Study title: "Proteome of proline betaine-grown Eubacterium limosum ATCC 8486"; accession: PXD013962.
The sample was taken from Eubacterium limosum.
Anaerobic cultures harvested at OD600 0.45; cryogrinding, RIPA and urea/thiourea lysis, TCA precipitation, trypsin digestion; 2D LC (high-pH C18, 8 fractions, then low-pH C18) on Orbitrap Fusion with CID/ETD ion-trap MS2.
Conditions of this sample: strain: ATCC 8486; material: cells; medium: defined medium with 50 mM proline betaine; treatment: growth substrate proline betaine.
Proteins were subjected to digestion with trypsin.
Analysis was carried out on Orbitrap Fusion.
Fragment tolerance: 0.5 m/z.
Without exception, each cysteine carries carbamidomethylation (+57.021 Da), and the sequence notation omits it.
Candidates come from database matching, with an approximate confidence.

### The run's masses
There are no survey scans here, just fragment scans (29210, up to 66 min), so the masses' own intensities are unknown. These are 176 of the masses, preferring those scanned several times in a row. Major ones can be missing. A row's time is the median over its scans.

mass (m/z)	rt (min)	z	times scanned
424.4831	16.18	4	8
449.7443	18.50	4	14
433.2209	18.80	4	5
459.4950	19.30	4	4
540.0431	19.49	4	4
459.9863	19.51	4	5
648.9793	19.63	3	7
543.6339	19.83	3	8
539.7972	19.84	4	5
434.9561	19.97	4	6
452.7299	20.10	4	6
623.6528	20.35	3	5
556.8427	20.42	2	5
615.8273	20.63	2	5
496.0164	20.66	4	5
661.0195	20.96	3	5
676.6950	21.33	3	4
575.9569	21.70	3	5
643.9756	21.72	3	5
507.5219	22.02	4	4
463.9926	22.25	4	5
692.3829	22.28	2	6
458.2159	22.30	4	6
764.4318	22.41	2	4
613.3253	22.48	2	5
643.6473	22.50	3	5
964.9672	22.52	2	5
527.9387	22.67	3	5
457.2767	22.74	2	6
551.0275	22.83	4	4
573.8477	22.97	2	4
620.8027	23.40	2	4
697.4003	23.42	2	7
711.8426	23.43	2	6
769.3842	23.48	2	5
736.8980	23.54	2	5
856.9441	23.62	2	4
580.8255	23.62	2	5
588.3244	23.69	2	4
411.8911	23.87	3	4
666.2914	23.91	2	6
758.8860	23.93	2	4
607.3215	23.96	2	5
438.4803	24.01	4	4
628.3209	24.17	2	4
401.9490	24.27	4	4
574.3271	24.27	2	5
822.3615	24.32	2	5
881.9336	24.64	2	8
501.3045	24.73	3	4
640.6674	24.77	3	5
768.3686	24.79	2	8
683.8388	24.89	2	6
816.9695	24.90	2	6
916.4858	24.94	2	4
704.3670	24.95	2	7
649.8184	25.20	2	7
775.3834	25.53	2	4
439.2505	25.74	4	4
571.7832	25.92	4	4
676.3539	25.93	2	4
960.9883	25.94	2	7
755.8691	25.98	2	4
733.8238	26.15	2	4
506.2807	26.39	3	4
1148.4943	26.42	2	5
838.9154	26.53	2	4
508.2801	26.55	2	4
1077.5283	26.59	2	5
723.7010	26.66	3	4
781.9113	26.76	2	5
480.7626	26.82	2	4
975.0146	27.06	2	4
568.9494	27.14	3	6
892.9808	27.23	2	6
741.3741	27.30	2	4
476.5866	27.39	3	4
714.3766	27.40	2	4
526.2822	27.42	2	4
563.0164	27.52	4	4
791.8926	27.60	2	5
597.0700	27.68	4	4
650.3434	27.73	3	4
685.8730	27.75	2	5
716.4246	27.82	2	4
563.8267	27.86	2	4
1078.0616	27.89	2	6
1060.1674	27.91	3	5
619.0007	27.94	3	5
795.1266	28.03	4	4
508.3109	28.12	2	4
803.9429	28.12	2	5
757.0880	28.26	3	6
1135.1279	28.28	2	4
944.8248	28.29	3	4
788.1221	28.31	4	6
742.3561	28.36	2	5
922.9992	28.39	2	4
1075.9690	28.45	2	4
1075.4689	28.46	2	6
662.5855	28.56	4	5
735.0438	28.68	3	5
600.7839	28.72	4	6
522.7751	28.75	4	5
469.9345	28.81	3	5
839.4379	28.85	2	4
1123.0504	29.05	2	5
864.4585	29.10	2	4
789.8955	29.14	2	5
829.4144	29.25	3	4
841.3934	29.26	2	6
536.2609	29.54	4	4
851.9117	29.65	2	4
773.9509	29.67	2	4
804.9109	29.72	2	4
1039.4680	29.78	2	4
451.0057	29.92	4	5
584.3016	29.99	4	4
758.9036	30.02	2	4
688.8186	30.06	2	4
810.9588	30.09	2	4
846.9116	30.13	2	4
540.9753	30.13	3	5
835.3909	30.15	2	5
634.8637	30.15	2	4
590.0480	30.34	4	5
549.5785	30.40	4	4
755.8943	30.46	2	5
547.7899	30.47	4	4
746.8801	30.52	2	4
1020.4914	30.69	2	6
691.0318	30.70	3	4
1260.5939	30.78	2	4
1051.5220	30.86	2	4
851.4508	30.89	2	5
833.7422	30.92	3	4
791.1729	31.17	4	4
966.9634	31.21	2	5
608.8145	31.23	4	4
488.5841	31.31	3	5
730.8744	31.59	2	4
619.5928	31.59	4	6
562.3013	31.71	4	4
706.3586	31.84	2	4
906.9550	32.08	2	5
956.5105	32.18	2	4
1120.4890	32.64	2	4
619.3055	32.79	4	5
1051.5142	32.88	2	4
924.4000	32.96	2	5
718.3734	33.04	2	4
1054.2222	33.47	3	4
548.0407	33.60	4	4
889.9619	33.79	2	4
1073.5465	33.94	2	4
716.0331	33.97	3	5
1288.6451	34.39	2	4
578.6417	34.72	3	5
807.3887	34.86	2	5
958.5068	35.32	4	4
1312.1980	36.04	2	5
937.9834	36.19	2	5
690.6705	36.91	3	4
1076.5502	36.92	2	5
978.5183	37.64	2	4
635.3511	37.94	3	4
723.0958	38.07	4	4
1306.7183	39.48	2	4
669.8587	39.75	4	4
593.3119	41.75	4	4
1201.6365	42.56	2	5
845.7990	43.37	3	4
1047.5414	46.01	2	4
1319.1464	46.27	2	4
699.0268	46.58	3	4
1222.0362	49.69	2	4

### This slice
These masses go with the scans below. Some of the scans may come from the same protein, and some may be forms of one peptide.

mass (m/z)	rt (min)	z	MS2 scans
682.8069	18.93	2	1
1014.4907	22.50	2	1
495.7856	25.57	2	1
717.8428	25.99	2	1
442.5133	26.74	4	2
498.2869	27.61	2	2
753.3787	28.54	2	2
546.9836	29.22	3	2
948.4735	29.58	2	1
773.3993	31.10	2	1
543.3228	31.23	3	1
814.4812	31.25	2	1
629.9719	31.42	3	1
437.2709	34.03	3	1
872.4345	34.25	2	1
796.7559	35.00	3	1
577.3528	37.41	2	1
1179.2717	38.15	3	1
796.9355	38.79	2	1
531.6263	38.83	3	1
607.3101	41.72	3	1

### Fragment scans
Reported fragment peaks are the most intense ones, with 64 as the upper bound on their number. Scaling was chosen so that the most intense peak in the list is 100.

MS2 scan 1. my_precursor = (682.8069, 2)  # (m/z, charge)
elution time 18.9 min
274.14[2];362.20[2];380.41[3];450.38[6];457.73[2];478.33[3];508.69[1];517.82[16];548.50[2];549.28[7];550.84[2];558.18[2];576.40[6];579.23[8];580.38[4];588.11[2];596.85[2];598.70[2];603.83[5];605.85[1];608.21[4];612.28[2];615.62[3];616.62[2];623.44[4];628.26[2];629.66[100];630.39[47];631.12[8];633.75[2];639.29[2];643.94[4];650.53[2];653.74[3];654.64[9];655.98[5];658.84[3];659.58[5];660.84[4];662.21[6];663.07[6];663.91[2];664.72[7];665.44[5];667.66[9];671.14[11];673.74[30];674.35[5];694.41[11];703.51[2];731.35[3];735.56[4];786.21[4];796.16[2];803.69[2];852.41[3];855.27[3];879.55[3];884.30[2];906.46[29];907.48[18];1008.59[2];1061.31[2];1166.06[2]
Peptide call: GTGDKPDDEFGAR (99%)
Protein: Adenylosuccinate synthetase (purA, A0AAC9QTB4)
Explained peaks: y4 at 450.38, y9^2 at 517.82, y5 at 579.23, y5 M+1 at 580.38, y11^2 at 603.83, y12^2 at 654.64, b7 at 671.14, precursor-18^2 at 673.74, y6 at 694.41, b8 at 786.21, y8 at 906.46, y8 M+1 at 907.48

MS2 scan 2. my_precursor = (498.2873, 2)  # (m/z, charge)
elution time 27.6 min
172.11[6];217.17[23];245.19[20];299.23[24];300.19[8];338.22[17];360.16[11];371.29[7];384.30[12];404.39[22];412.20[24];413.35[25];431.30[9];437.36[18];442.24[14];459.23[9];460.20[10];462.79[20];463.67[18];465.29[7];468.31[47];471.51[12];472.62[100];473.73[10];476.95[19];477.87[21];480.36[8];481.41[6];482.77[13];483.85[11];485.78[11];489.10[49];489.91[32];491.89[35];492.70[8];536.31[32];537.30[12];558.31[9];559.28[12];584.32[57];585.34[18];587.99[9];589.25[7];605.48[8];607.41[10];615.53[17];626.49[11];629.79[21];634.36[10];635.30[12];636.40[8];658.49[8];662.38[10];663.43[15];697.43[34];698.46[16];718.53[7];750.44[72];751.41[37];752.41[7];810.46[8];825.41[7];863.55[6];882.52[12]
Peptide call: IGQIFVYR (99%)
Protein: Large ribosomal subunit assembly factor BipA (bipA, A0AAC9W2K7)
Explained peaks: b3 at 299.23, y2 at 338.22, a4 at 384.30, b4 at 412.20, y6^2 at 413.35, y3 at 437.36, precursor-18^2 at 489.10, b5 at 559.28, y4 at 584.32, y4 M+1 at 585.34, b6 at 658.49, y5 at 697.43, y5 M+1 at 698.46, y6 at 825.41, y7 at 882.52

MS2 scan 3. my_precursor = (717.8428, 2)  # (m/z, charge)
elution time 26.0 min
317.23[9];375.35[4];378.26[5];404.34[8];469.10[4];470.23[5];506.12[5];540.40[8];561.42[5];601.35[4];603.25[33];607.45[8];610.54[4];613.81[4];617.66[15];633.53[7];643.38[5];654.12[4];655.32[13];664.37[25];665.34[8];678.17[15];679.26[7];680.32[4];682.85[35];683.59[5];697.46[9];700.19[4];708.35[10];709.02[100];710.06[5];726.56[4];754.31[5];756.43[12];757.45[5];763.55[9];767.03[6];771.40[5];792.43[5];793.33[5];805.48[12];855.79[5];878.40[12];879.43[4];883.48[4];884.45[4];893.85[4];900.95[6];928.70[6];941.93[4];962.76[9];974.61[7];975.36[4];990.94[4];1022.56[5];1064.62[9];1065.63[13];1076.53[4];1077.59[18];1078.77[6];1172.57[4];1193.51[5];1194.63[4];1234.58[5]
Peptide call: QIEDADVEMSGLK (99%)
Protein: Adenylosuccinate synthetase (purA, A0AAC9QTB4)
Explained peaks: y3 at 317.23, y4 at 404.34, b4-17 at 469.10, b5-17 at 540.40, b6-17 at 655.32, y6 at 664.37, y6 M+1 at 665.34, precursor-18^2 at 709.02, b7-17 at 754.31, y7 at 763.55, b7 at 771.40, y8 at 878.40, y8 M+1 at 879.43, b8-17 at 883.48, y10 at 1064.62, y11 at 1193.51, y11 M+1 at 1194.63

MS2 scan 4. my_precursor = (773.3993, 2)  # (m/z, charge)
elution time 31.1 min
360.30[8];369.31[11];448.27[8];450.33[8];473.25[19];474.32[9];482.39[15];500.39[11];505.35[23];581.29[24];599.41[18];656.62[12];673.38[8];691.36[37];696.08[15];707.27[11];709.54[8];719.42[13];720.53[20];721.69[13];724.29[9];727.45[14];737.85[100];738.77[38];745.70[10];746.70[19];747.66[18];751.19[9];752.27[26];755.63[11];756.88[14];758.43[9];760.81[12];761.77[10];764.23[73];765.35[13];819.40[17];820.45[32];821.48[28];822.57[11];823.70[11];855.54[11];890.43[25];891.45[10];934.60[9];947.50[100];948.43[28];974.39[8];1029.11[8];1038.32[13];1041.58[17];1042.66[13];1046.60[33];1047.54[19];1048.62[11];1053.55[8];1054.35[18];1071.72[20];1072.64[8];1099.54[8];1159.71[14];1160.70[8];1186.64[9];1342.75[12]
Peptide call: SISVLVGAQWGDEGK (99%)
Protein: Adenylosuccinate synthetase (purA, A0AAC9QTB4)
Explained peaks: b4-18 at 369.31, y4 at 448.27, b5-18 at 482.39, b5 at 500.39, y5 at 505.35, b6 at 599.41, y6 at 691.36, b8-18 at 709.54, b8 at 727.45, precursor-18^2 at 764.23, y7 at 819.40, b9 at 855.54, y8 at 890.43, y8 M+1 at 891.45, y9 at 947.50, y9 M+1 at 948.43, b10 at 1041.58, b10 M+1 at 1042.66, y10 at 1046.60, y10 M+1 at 1047.54, y11 at 1159.71, y11 M+1 at 1160.70, b13 at 1342.75

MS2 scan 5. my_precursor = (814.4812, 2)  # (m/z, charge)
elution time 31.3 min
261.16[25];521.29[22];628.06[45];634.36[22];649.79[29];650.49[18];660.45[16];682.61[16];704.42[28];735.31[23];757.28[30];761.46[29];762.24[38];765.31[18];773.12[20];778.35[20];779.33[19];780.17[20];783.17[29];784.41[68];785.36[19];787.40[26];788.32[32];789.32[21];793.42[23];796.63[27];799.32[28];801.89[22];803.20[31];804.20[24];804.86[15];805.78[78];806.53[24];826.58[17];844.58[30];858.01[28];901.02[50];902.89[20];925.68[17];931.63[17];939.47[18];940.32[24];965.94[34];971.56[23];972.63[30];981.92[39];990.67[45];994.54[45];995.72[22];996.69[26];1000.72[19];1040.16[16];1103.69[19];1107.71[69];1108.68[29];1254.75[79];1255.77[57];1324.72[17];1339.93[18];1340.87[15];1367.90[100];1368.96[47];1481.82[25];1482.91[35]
Peptide call: SLEQGLRPILFINK (99%)
Protein: Large ribosomal subunit assembly factor BipA (bipA, A0AAC9W2K7)
Explained peaks: y2 at 261.16, y4 at 521.29, b11^2 at 628.06, y5 at 634.36, b7 at 784.41, b7 M+1 at 785.36, precursor-18^2 at 805.78, y7-18 at 826.58, y7 at 844.58, b9 at 994.54, b9 M+1 at 995.72, y8 at 1000.72, b10 at 1107.71, b10 M+1 at 1108.68, b11 at 1254.75, b11 M+1 at 1255.77, b12 at 1367.90, b12 M+1 at 1368.96, b13 at 1481.82

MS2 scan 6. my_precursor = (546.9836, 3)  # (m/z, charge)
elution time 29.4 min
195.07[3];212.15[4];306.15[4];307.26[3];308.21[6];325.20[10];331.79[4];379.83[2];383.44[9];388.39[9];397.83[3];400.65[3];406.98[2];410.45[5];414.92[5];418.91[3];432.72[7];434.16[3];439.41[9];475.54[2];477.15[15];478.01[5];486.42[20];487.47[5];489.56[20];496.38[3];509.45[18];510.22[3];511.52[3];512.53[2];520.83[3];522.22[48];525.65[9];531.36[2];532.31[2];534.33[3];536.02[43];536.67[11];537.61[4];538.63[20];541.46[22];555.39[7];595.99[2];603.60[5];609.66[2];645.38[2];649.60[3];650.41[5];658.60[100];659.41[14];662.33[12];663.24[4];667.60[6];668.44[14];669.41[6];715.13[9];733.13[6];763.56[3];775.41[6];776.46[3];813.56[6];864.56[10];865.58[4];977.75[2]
Peptide call: KLEAILPVINNQMR (99%)
Protein: Adenylosuccinate synthetase (purA, A0AAC9QTB4)
Explained peaks: y2 at 306.15, b7^2 at 383.44, y6^2 at 388.39, y3 at 434.16, y8^2 at 486.42, b9^2 at 489.56, b5 at 555.39, b6-18 at 650.41, b12-18^2 at 658.60, y5 at 662.33, y5 M+1 at 663.24, b12^2 at 667.60, b6 at 668.44, b6 M+1 at 669.41, y6 at 775.41, y6 M+1 at 776.46, b8 at 864.56, b8 M+1 at 865.58, b9 at 977.75

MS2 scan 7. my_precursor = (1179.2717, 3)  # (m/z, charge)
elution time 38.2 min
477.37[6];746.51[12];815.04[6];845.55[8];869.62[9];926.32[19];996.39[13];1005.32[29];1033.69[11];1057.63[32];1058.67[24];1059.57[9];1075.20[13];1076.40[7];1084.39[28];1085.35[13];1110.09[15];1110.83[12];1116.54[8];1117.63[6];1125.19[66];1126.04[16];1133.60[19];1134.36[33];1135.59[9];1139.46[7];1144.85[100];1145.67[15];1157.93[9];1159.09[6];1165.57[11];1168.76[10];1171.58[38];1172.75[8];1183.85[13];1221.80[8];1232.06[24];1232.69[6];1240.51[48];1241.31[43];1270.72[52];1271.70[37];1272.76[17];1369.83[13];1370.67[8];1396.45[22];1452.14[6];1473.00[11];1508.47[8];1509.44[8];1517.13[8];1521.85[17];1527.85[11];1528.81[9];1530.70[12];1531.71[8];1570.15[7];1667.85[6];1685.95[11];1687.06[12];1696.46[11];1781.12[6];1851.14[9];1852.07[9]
Peptide call: LHLIPSGIFNEGGECLIGTGTVVNPDVLEDEIK (90%)
Protein: Adenylosuccinate synthetase (purA, A0AAC9QTB4)
Explained peaks: b4 at 477.37, y6 at 746.51, y15^2 at 815.04, y7 at 845.55, b16^2 at 869.62, b17^2 at 926.32, b19^2 at 1005.32, b20^2 at 1033.69, y9 at 1057.63, y9 M+1 at 1058.67, b21-18^2 at 1075.20, b21^2 at 1084.39, b22^2 at 1133.60, y10 at 1171.58, y10 M+1 at 1172.75, b11 at 1221.80, b24^2 at 1240.51, y11 at 1270.72, y11 M+1 at 1271.70, y12 at 1369.83, y12 M+1 at 1370.67, b28^2 at 1452.14, y28-18^2 at 1473.00, b29^2 at 1517.13, y14 at 1527.85, y14 M+1 at 1528.81, y29^2 at 1530.70, y16-18 at 1667.85, y16 at 1685.95, y16 M+1 at 1687.06, y17-18 at 1781.12, b17 at 1851.14, b17 M+1 at 1852.07

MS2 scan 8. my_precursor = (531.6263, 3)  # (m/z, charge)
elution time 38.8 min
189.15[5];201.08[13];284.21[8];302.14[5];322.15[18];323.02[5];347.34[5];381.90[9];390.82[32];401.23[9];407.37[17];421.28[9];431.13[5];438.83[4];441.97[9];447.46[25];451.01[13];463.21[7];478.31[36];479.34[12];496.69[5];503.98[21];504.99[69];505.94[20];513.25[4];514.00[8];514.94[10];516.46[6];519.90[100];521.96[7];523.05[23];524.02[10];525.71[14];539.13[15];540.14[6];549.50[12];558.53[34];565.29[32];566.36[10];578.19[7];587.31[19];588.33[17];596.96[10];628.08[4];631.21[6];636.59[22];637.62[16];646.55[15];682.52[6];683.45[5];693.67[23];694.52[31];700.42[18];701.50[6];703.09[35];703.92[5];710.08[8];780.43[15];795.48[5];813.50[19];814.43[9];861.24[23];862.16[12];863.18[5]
Peptide call: STLVDALLSQSGVFR (99%)
Protein: Large ribosomal subunit assembly factor BipA (bipA, A0AAC9W2K7)
Explained peaks: b2 at 189.15, b3-18 at 284.21, b3 at 302.14, y2 at 322.15, y6^2 at 347.34, y7-18^2 at 381.90, y7^2 at 390.82, b4 at 401.23, b8^2 at 407.37, y3 at 421.28, b9-18^2 at 441.97, y8^2 at 447.46, b9^2 at 451.01, y4 at 478.31, y4 M+1 at 479.34, y9^2 at 503.98, b10^2 at 514.94, precursor-18^3 at 525.71, b11-18^2 at 549.50, b11^2 at 558.53, y5 at 565.29, y5 M+1 at 566.36, b6 at 587.31, y11^2 at 596.96, b13^2 at 636.59, y12^2 at 646.55, b7 at 700.42, b7 M+1 at 701.50, y13^2 at 703.09, b14^2 at 710.08, y7 at 780.43, b8-18 at 795.48, b8 at 813.50, b8 M+1 at 814.43

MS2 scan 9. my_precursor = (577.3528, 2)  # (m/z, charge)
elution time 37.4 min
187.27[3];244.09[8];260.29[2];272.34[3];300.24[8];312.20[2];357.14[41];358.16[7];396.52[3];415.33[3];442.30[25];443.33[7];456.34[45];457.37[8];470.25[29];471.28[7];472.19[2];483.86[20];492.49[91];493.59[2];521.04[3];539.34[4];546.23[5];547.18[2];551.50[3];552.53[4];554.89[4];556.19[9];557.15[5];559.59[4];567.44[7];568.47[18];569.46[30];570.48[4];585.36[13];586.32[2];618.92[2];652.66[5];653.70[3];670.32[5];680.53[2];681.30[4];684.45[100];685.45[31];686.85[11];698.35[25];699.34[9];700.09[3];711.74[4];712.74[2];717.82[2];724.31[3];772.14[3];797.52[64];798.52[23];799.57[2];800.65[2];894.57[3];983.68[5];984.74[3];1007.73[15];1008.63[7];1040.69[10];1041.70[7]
Peptide call: LGWLDIPVLK (99%)
Protein: Adenylosuccinate synthetase (purA, A0AAC9QTB4)
Explained peaks: y2 at 260.29, b3 at 357.14, b3 M+1 at 358.16, a4 at 442.30, y4 at 456.34, y4 M+1 at 457.37, b4 at 470.25, b4 M+1 at 471.28, y8^2 at 492.49, precursor-18^2 at 568.47, y5 at 569.46, y5 M+1 at 570.48, b5 at 585.36, b5 M+1 at 586.32, y6 at 684.45, y6 M+1 at 685.45, b6 at 698.35, b6 M+1 at 699.34, y7 at 797.52, y7 M+1 at 798.52, b8 at 894.57, y8 at 983.68, y8 M+1 at 984.74, b9 at 1007.73, b9 M+1 at 1008.63, y9 at 1040.69, y9 M+1 at 1041.70

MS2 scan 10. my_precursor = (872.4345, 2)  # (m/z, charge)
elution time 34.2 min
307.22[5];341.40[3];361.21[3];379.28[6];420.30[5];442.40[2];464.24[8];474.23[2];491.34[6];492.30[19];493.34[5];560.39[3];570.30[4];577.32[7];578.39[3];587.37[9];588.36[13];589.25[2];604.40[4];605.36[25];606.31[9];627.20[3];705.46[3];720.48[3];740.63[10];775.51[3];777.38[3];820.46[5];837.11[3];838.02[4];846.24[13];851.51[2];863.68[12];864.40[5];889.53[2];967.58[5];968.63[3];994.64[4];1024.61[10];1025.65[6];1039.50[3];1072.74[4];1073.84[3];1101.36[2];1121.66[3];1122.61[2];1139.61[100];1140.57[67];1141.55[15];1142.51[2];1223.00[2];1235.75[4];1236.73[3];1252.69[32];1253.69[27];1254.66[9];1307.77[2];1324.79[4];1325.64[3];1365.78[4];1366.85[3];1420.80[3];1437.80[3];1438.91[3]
Peptide call: YTNLIN[+0.9840]GFDTLALCK (99%)
Protein: Adenylosuccinate synthetase (purA, A0AAC9QTB4)
Explained peaks: y2 at 307.22, b3-18 at 361.21, b3 at 379.28, y3 at 420.30, a4 at 464.24, y4 at 491.34, b4 at 492.30, b4 M+1 at 493.34, y10^2 at 570.30, a5 at 577.32, b5-18 or y5-17 at 587.37, b5-17 at 588.36, b5-17 M+1 at 589.25, y5 at 604.40, b5 at 605.36, b5 M+1 at 606.31, y6 at 705.46, b6 at 720.48, y13^2 at 740.63, b7 at 777.38, y7 at 820.46, precursor-18^2 at 863.68, y8 at 967.58, y8 M+1 at 968.63, y9 at 1024.61, y9 M+1 at 1025.65, b9 at 1039.50, y10-18 at 1121.66, y10 at 1139.61, y11 at 1252.69, b11 at 1253.69, b11 M+1 at 1254.66, b12-17 at 1307.77, b12 at 1324.79, b12 M+1 at 1325.64, y12 at 1365.78, y12 M+1 at 1366.85, b13-17 at 1420.80, b13 at 1437.80, b13 M+1 at 1438.91

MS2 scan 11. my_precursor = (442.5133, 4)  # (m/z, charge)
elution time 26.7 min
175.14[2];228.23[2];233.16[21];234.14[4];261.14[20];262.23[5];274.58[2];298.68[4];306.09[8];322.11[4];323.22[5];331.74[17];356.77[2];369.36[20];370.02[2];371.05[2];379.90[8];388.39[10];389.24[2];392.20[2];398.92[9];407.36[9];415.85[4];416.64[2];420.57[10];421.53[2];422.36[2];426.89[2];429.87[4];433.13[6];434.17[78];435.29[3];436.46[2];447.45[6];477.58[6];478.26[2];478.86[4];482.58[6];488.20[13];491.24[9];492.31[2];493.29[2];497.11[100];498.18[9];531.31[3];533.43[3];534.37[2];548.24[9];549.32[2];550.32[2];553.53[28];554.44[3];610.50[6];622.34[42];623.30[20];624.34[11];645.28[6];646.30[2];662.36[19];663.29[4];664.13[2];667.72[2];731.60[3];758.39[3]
Against scan 6, the neutral mass is about 128.10 Da heavier. The peaks in common include scan 6's y2, y3, y5 and y6^2. Shifted by that mass, divided by the ion's charge: that scan's b7^2 to 447.45 (b8^2 here), b9^2 to 553.53 (b10^2 here), b12^2 to 731.60 (b13^2 here).
Peptide call: KKLEAILPVINNQMR (99%)
Protein: Adenylosuccinate synthetase (purA, A0AAC9QTB4)
Explained peaks: y2 at 306.09, y5^2 or b9^3 at 331.74, b10^3 at 369.36, y6^2 at 388.39, b7^2 at 398.92, b11^3 at 407.36, y3 at 434.17, y3 M+1 at 435.29, b8^2 at 447.45, b9^2 at 497.11, y4 at 548.24, y4 M+1 at 549.32, b10^2 at 553.53, b11^2 at 610.50, y5-17 at 645.28, y5-17 M+1 at 646.30, y5 at 662.36, y5 M+1 at 663.29, b13^2 at 731.60

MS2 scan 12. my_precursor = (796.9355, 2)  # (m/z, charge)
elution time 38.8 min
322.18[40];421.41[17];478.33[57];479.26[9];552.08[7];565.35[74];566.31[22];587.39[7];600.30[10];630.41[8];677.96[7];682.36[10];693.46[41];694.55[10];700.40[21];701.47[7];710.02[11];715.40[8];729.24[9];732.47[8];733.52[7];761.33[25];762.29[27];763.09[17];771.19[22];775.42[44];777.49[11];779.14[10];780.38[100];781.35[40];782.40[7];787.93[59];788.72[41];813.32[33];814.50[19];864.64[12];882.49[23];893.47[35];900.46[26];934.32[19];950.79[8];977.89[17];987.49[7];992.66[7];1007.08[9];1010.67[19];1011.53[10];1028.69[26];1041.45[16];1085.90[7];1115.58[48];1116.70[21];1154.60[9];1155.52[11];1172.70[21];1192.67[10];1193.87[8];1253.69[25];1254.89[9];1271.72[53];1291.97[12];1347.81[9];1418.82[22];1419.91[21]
The same neutral mass as scan 8, in a different charge state and at about the same time. Recurring here: that scan's b6, b7, y2, y3, y4, y5 and y7.
Peptide call: STLVDALLSQSGVFR (99%)
Protein: Large ribosomal subunit assembly factor BipA (bipA, A0AAC9W2K7)
Explained peaks: y2 at 322.18, y3 at 421.41, y4 at 478.33, y4 M+1 at 479.26, y5 at 565.35, y5 M+1 at 566.31, b6 at 587.39, b7-18 at 682.36, y6 at 693.46, y6 M+1 at 694.55, b7 at 700.40, b7 M+1 at 701.47, y7 at 780.38, y7 M+1 at 781.35, precursor-18^2 at 787.93, b9-18 at 882.49, y8 at 893.47, b9 at 900.46, b10 at 1028.69, b11 at 1115.58, b11 M+1 at 1116.70, b12-18 at 1154.60, b12-17 at 1155.52, b12 at 1172.70, y11 at 1192.67, y11 M+1 at 1193.87, b13-18 at 1253.69, b13-18 M+1 at 1254.89, b13 at 1271.72, b14 at 1418.82, b14 M+1 at 1419.91

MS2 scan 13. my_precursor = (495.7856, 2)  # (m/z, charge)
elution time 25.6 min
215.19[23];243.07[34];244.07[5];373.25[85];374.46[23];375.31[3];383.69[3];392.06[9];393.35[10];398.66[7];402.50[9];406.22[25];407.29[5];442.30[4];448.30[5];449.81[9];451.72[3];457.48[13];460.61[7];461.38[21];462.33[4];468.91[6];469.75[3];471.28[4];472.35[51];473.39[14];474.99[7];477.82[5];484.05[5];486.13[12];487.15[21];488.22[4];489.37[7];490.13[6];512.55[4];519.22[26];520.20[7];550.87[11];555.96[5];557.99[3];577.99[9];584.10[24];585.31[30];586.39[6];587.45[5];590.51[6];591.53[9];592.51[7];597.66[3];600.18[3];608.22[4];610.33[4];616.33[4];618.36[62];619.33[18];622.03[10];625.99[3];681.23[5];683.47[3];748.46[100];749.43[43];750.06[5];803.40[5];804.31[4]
Peptide call: LEYLVPTR (99%)
Protein: Large ribosomal subunit assembly factor BipA (bipA, A0AAC9W2K7)
Explained peaks: a2 at 215.19, b2 at 243.07, y3 at 373.25, b3 at 406.22, b3 M+1 at 407.29, y4 at 472.35, y4 M+1 at 473.39, b4 at 519.22, b4 M+1 at 520.20, y5 at 585.31, y5 M+1 at 586.39, b5 at 618.36, b5 M+1 at 619.33, y6 at 748.46, y6 M+1 at 749.43

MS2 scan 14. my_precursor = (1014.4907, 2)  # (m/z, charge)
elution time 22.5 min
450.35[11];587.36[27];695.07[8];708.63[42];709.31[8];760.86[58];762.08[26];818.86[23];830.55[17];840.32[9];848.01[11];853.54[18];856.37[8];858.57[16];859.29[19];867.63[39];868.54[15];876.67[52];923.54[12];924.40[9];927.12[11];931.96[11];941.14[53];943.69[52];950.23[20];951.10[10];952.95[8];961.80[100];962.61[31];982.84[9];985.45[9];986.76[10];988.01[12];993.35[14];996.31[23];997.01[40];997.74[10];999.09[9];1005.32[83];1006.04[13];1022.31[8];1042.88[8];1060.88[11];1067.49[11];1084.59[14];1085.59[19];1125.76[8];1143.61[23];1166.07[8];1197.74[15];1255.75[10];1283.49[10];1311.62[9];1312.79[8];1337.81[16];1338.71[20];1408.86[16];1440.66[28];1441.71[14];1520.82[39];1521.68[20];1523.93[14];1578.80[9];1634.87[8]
Peptide call: FQGGDNAGHTVINEHGVFK isolated at M+1 (99%)
Protein: Adenylosuccinate synthetase (purA, A0AAC9QTB4)
Explained peaks: y4 at 450.35, y5 at 587.36, y7 at 830.55, y16^2 at 848.01, a9 at 856.37, b17^2 or y17-18^2 at 867.63, y17^2 at 876.67, y8 at 943.69, b10 at 985.45, precursor-18^2 at 1005.32, b11-17 at 1067.49, b11 at 1084.59, y10-18 at 1125.76, y10 at 1143.61, b13 at 1311.62, b13 M+1 at 1312.79, y12 at 1337.81, y13 at 1408.86, b14 at 1440.66, b14 M+1 at 1441.71, b16 at 1634.87

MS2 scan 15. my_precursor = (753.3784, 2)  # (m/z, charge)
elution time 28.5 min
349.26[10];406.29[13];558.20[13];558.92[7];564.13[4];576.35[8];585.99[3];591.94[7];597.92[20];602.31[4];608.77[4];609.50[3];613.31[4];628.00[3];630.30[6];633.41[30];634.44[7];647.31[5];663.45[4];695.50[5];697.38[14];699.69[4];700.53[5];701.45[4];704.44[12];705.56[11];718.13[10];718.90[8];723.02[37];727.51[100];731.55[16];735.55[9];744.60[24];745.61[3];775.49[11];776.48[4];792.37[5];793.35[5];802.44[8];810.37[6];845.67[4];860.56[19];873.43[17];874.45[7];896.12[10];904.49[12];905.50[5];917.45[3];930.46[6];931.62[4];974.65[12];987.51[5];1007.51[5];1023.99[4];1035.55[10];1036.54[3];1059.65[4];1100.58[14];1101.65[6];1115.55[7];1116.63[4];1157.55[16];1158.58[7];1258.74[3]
Peptide call: LDELMEAAGGIGTTK (99%)
Protein: Adenylosuccinate synthetase (purA, A0AAC9QTB4)
Explained peaks: y3 at 349.26, y4 at 406.29, y6 at 576.35, b5 at 602.31, y7 at 633.41, y7 M+1 at 634.44, y8 at 704.44, b6 at 731.55, precursor-18^2 at 744.60, y9 at 775.49, y9 M+1 at 776.48, b7 at 802.44, b8 at 873.43, b8 M+1 at 874.45, y10 at 904.49, y10 M+1 at 905.50, b9 at 930.46, b9 M+1 at 931.62, b10 at 987.51, y11 at 1035.55, y11 M+1 at 1036.54, b11 at 1100.58, b11 M+1 at 1101.65, b12 at 1157.55, b12 M+1 at 1158.58, b13 at 1258.74

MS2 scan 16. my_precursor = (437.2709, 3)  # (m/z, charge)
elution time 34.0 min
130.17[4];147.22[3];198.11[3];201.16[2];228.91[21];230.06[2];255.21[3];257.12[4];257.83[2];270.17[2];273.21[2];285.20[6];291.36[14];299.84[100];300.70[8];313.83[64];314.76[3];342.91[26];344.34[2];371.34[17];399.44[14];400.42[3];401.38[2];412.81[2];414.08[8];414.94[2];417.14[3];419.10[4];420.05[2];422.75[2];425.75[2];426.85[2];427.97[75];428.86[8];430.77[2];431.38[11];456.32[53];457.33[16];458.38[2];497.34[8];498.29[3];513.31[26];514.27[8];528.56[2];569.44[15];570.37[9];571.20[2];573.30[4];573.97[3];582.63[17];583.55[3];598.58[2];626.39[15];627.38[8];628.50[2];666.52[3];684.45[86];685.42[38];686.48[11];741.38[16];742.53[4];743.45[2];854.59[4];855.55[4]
Compared with scan 9, the neutral mass is about 156.10 Da heavier. The peaks in common include scan 9's y4, y5 and y6. Shifted by that mass: that scan's b3 to 513.31 (b4 here), b4 to 626.39 (b5 here), b5 to 741.38 (b6 here), b6 to 854.59 (b7 here).
Peptide call: RLGWLDIPVLK (99%)
Protein: Adenylosuccinate synthetase (purA, A0AAC9QTB4)
Explained peaks: y1-17 at 130.17, y1 at 147.22, y4^2 at 228.91, b4^2 at 257.12, b2 at 270.17, y5^2 at 285.20, b5^2 at 313.83, y6^2 at 342.91, b6^2 at 371.34, y7^2 at 399.44, b7^2 at 427.97, precursor-18^3 at 431.38, y4 at 456.32, y4 M+1 at 457.33, b4 at 513.31, b4 M+1 at 514.27, y5 at 569.44, b10^2 at 582.63, b5 at 626.39, b5 M+1 at 627.38, y6 at 684.45, y6 M+1 at 685.42, b6 at 741.38, b6 M+1 at 742.53, b7 at 854.59

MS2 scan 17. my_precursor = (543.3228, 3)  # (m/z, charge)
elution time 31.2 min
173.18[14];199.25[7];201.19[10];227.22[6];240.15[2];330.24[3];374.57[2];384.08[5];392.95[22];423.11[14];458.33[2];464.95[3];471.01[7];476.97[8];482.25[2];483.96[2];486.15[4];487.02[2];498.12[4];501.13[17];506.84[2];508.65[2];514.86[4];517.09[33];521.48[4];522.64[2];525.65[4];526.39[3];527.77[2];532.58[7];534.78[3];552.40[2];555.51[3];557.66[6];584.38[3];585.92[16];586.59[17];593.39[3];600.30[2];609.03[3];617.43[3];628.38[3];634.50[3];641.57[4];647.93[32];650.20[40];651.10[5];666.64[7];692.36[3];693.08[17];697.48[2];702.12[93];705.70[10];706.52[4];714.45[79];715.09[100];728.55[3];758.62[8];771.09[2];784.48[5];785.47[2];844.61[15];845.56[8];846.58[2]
The same neutral mass as scan 5, in a different charge state and at about the same time. Recurring here: scan 5's b7, y5 and y7.
Peptide call: SLEQGLRPILFINK (99%)
Protein: Large ribosomal subunit assembly factor BipA (bipA, A0AAC9W2K7)
Explained peaks: a2 at 173.18, b2 at 201.19, b3 at 330.24, b7^2 at 392.95, y7^2 at 423.11, b4 at 458.33, y12^3 at 476.97, y8^2 at 501.13, y10^2 at 585.92, b6 at 628.38, y5 at 634.50, y11^2 at 650.20, y12-18^2 at 705.70, y12^2 at 714.45, b7 at 784.48, b7 M+1 at 785.47, y7 at 844.61, y7 M+1 at 845.56

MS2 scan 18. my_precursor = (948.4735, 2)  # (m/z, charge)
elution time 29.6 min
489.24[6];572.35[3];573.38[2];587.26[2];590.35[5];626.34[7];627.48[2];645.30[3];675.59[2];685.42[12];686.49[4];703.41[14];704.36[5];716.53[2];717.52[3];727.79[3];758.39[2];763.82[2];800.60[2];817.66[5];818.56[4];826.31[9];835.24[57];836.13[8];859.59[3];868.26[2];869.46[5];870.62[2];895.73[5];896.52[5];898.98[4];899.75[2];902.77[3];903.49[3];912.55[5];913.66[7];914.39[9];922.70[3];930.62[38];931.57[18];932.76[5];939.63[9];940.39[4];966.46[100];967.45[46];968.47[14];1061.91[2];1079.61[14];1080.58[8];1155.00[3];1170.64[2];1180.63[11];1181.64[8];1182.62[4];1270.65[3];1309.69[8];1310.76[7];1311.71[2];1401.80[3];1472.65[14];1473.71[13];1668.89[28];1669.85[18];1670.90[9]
Peptide call: VKPVYETLPGWMCSTK (99%)
Protein: Adenylosuccinate synthetase (purA, A0AAC9QTB4)
Explained peaks: y5 at 626.34, y5 M+1 at 627.48, b6 at 716.53, b7-17 at 800.60, b7 at 817.66, b7 M+1 at 818.56, y14^2 at 835.24, y7 at 869.46, y7 M+1 at 870.62, y15^2 at 898.98, b8-18 at 912.55, b8-17 at 913.66, b8 at 930.62, b8 M+1 at 931.57, precursor-18^2 at 939.63, y8 at 966.46, y8 M+1 at 967.45, y9 at 1079.61, y9 M+1 at 1080.58, y10 at 1180.63, y10 M+1 at 1181.64, b11 at 1270.65, y11 at 1309.69, y11 M+1 at 1310.76, b12 at 1401.80, y12 at 1472.65, y12 M+1 at 1473.71, y14 at 1668.89, y14 M+1 at 1669.85

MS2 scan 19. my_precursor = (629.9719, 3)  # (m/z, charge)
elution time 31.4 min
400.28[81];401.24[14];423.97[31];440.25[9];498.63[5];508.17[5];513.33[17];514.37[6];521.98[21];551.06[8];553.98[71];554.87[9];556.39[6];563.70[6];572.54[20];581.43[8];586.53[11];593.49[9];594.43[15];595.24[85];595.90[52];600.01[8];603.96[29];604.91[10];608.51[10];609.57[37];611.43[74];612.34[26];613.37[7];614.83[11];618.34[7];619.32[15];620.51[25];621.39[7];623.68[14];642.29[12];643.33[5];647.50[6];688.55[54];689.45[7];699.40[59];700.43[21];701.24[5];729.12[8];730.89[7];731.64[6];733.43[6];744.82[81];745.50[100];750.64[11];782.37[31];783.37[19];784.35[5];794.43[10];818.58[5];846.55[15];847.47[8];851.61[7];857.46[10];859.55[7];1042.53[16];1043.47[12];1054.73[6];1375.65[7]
Peptide call: RFDSFEPYFGEIPQR (99%)
Protein: Large ribosomal subunit assembly factor BipA (bipA, A0AAC9W2K7)
Explained peaks: y3 at 400.28, y7^2 at 423.97, b7^2 at 440.25, y4 at 513.33, y4 M+1 at 514.37, b8^2 at 521.98, y9^2 at 553.98, b9-18^2 at 586.53, b9^2 at 595.24, b10-18^2 at 614.83, y10^2 at 618.34, y5 at 642.29, y5 M+1 at 643.33, b11^2 at 688.55, y6 at 699.40, y6 M+1 at 700.43, b12^2 at 744.82, b6 at 782.37, b6 M+1 at 783.37, y7 at 846.55, y7 M+1 at 847.47, b14^2 or y14-18^2 at 857.46, b8 at 1042.53, b8 M+1 at 1043.47, b11 at 1375.65

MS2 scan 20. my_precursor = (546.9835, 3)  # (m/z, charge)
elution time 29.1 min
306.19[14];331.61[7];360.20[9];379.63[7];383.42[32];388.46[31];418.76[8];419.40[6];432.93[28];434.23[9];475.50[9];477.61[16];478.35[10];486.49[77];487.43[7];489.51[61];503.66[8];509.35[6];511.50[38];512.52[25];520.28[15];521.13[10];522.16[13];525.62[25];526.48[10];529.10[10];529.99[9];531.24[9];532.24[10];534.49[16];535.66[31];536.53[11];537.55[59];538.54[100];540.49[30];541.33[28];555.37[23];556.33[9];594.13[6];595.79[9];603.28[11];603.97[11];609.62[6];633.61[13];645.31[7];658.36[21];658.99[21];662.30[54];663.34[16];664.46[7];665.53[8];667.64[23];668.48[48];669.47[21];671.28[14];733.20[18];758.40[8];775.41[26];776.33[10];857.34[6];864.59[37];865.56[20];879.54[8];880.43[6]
The same precursor as scan 6 and at about the same time. Shared peaks include scan 6's b9^2, b12^2, y2, y3, y5, y6, y6^2 and y8^2.
Peptide call: KLEAILPVINNQMR (99%)
Protein: Adenylosuccinate synthetase (purA, A0AAC9QTB4)
Explained peaks: y2 at 306.19, y5^2 at 331.61, b7^2 at 383.42, y6^2 at 388.46, b8^2 at 432.93, y3 at 434.23, y8^2 at 486.49, b9^2 at 489.51, b10-18^2 at 537.55, b5 at 555.37, b5 M+1 at 556.33, y5-17 at 645.31, y5 at 662.30, y5 M+1 at 663.34, b12^2 at 667.64, b6 at 668.48, b6 M+1 at 669.47, b13^2 at 733.20, y6-17 at 758.40, y6 at 775.41, y6 M+1 at 776.33, b8 at 864.59, b8 M+1 at 865.56

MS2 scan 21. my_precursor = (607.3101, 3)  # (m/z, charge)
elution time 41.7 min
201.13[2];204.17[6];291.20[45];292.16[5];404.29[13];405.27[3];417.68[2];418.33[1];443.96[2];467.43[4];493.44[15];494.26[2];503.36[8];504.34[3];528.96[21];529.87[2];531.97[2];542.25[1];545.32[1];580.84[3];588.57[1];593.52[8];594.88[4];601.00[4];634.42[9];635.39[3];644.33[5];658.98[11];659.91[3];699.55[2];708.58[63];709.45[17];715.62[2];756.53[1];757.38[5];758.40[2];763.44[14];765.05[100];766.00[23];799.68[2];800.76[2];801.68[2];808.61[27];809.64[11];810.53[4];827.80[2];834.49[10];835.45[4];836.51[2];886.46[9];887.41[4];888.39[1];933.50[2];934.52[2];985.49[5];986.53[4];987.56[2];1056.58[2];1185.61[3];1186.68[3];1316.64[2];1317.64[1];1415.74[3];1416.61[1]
Peptide call: VTNDDVIEVAEMVLSGK isolated at M+1 (90%)
Protein: Acetylglutamate kinase (argB, A0AAC9W4K4)
Explained peaks: b2 at 201.13, y2 at 204.17, y3 at 291.20, y4 at 404.29, y4 M+1 at 405.27, b8^2 at 443.96, y9^2 at 467.43, b9^2 at 493.44, y5 at 503.36, y5 M+1 at 504.34, b10^2 at 528.96, y10^2 at 531.97, b11^2 at 593.52, precursor-18^3 at 601.00, y6 at 634.42, y6 M+1 at 635.39, b6 at 644.33, b12^2 at 658.98, b13^2 at 708.58, b7 at 757.38, b7 M+1 at 758.40, y7 at 763.44, b14^2 at 765.05, b15^2 at 808.61, y8 at 834.49, y8 M+1 at 835.45, b8 at 886.46, b8 M+1 at 887.41, y9 at 933.50, y9 M+1 at 934.52, b9 at 985.49, b9 M+1 at 986.53, b10 at 1056.58, b11 at 1185.61, b11 M+1 at 1186.68, b12 at 1316.64, b12 M+1 at 1317.64, b13 at 1415.74, b13 M+1 at 1416.61

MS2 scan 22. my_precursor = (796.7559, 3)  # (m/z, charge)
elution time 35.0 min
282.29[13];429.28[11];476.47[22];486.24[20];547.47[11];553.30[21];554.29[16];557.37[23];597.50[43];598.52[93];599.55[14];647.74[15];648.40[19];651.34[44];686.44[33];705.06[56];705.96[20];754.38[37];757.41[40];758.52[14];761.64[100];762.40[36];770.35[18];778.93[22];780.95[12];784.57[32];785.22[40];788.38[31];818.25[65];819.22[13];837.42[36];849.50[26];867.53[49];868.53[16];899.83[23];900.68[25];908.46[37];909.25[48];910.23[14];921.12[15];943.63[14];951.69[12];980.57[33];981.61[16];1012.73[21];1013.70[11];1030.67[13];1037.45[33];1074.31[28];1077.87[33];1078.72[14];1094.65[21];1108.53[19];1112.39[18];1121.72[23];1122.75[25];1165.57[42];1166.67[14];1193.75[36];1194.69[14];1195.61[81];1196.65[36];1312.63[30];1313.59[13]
Peptide call: LEPVESVIINVPDEYSGTVISK (90%)
Protein: Large ribosomal subunit assembly factor BipA (bipA, A0AAC9W2K7)
Explained peaks: y4-17 at 429.28, y5 at 547.47, b11^2 at 597.50, y11^2 at 598.52, y12^2 at 647.74, y13^2 at 705.06, b7 at 754.38, y14^2 at 761.64, y15^2 at 818.25, b8-18 or b15^2 at 849.50, b8 or y16^2 at 867.53, b9 at 980.57, b9 M+1 at 981.61, b19-18^2 at 1012.73, b20^2 at 1077.87, b10 at 1094.65, b21^2 at 1121.72, b11 at 1193.75, b11 M+1 at 1194.69, y11 at 1195.61, y11 M+1 at 1196.65

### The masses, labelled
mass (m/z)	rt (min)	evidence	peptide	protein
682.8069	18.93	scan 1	GTGDKPDDEFGAR	purA
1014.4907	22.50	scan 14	FQGGDNAGHTVINEHGVFK isolated at M+1	purA
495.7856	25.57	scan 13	LEYLVPTR	bipA
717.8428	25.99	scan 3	QIEDADVEMSGLK	purA
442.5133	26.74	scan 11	KKLEAILPVINNQMR	purA
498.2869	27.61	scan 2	IGQIFVYR	bipA
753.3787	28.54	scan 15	LDELMEAAGGIGTTK	purA
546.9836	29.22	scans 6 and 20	KLEAILPVINNQMR	purA
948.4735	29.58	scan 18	VKPVYETLPGWMCSTK	purA
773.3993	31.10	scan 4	SISVLVGAQWGDEGK	purA
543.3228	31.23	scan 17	SLEQGLRPILFINK	bipA
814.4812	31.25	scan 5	SLEQGLRPILFINK	bipA
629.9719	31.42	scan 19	RFDSFEPYFGEIPQR	bipA
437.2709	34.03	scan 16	RLGWLDIPVLK	purA
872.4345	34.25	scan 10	YTNLIN[+0.9840]GFDTLALCK	purA
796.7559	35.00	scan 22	LEPVESVIINVPDEYSGTVISK	bipA
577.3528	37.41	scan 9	LGWLDIPVLK	purA
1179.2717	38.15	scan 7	LHLIPSGIFNEGGECLIGTGTVVNPDVLEDEIK	purA
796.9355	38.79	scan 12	STLVDALLSQSGVFR	bipA
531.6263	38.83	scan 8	STLVDALLSQSGVFR	bipA
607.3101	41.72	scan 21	VTNDDVIEVAEMVLSGK isolated at M+1	argB

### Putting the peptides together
- Scans 1, 3, 4, 6, 7, 9, 10, 11, 14, 15, 16, 18 and 20: 12 peptides of Adenylosuccinate synthetase (purA, A0AAC9QTB4). These scans cover residues 2-16, 33-97, 112-126, 155-169, 287-299, 305-330 and 365-380 of its 421 residues.
- Scans 2, 5, 8, 12, 13, 17, 19 and 22: 6 peptides of Large ribosomal subunit assembly factor BipA (bipA, A0AAC9W2K7). These scans cover residues 21-35, 118-131, 253-260, 401-422, 442-449 and 471-485 of its 605 residues.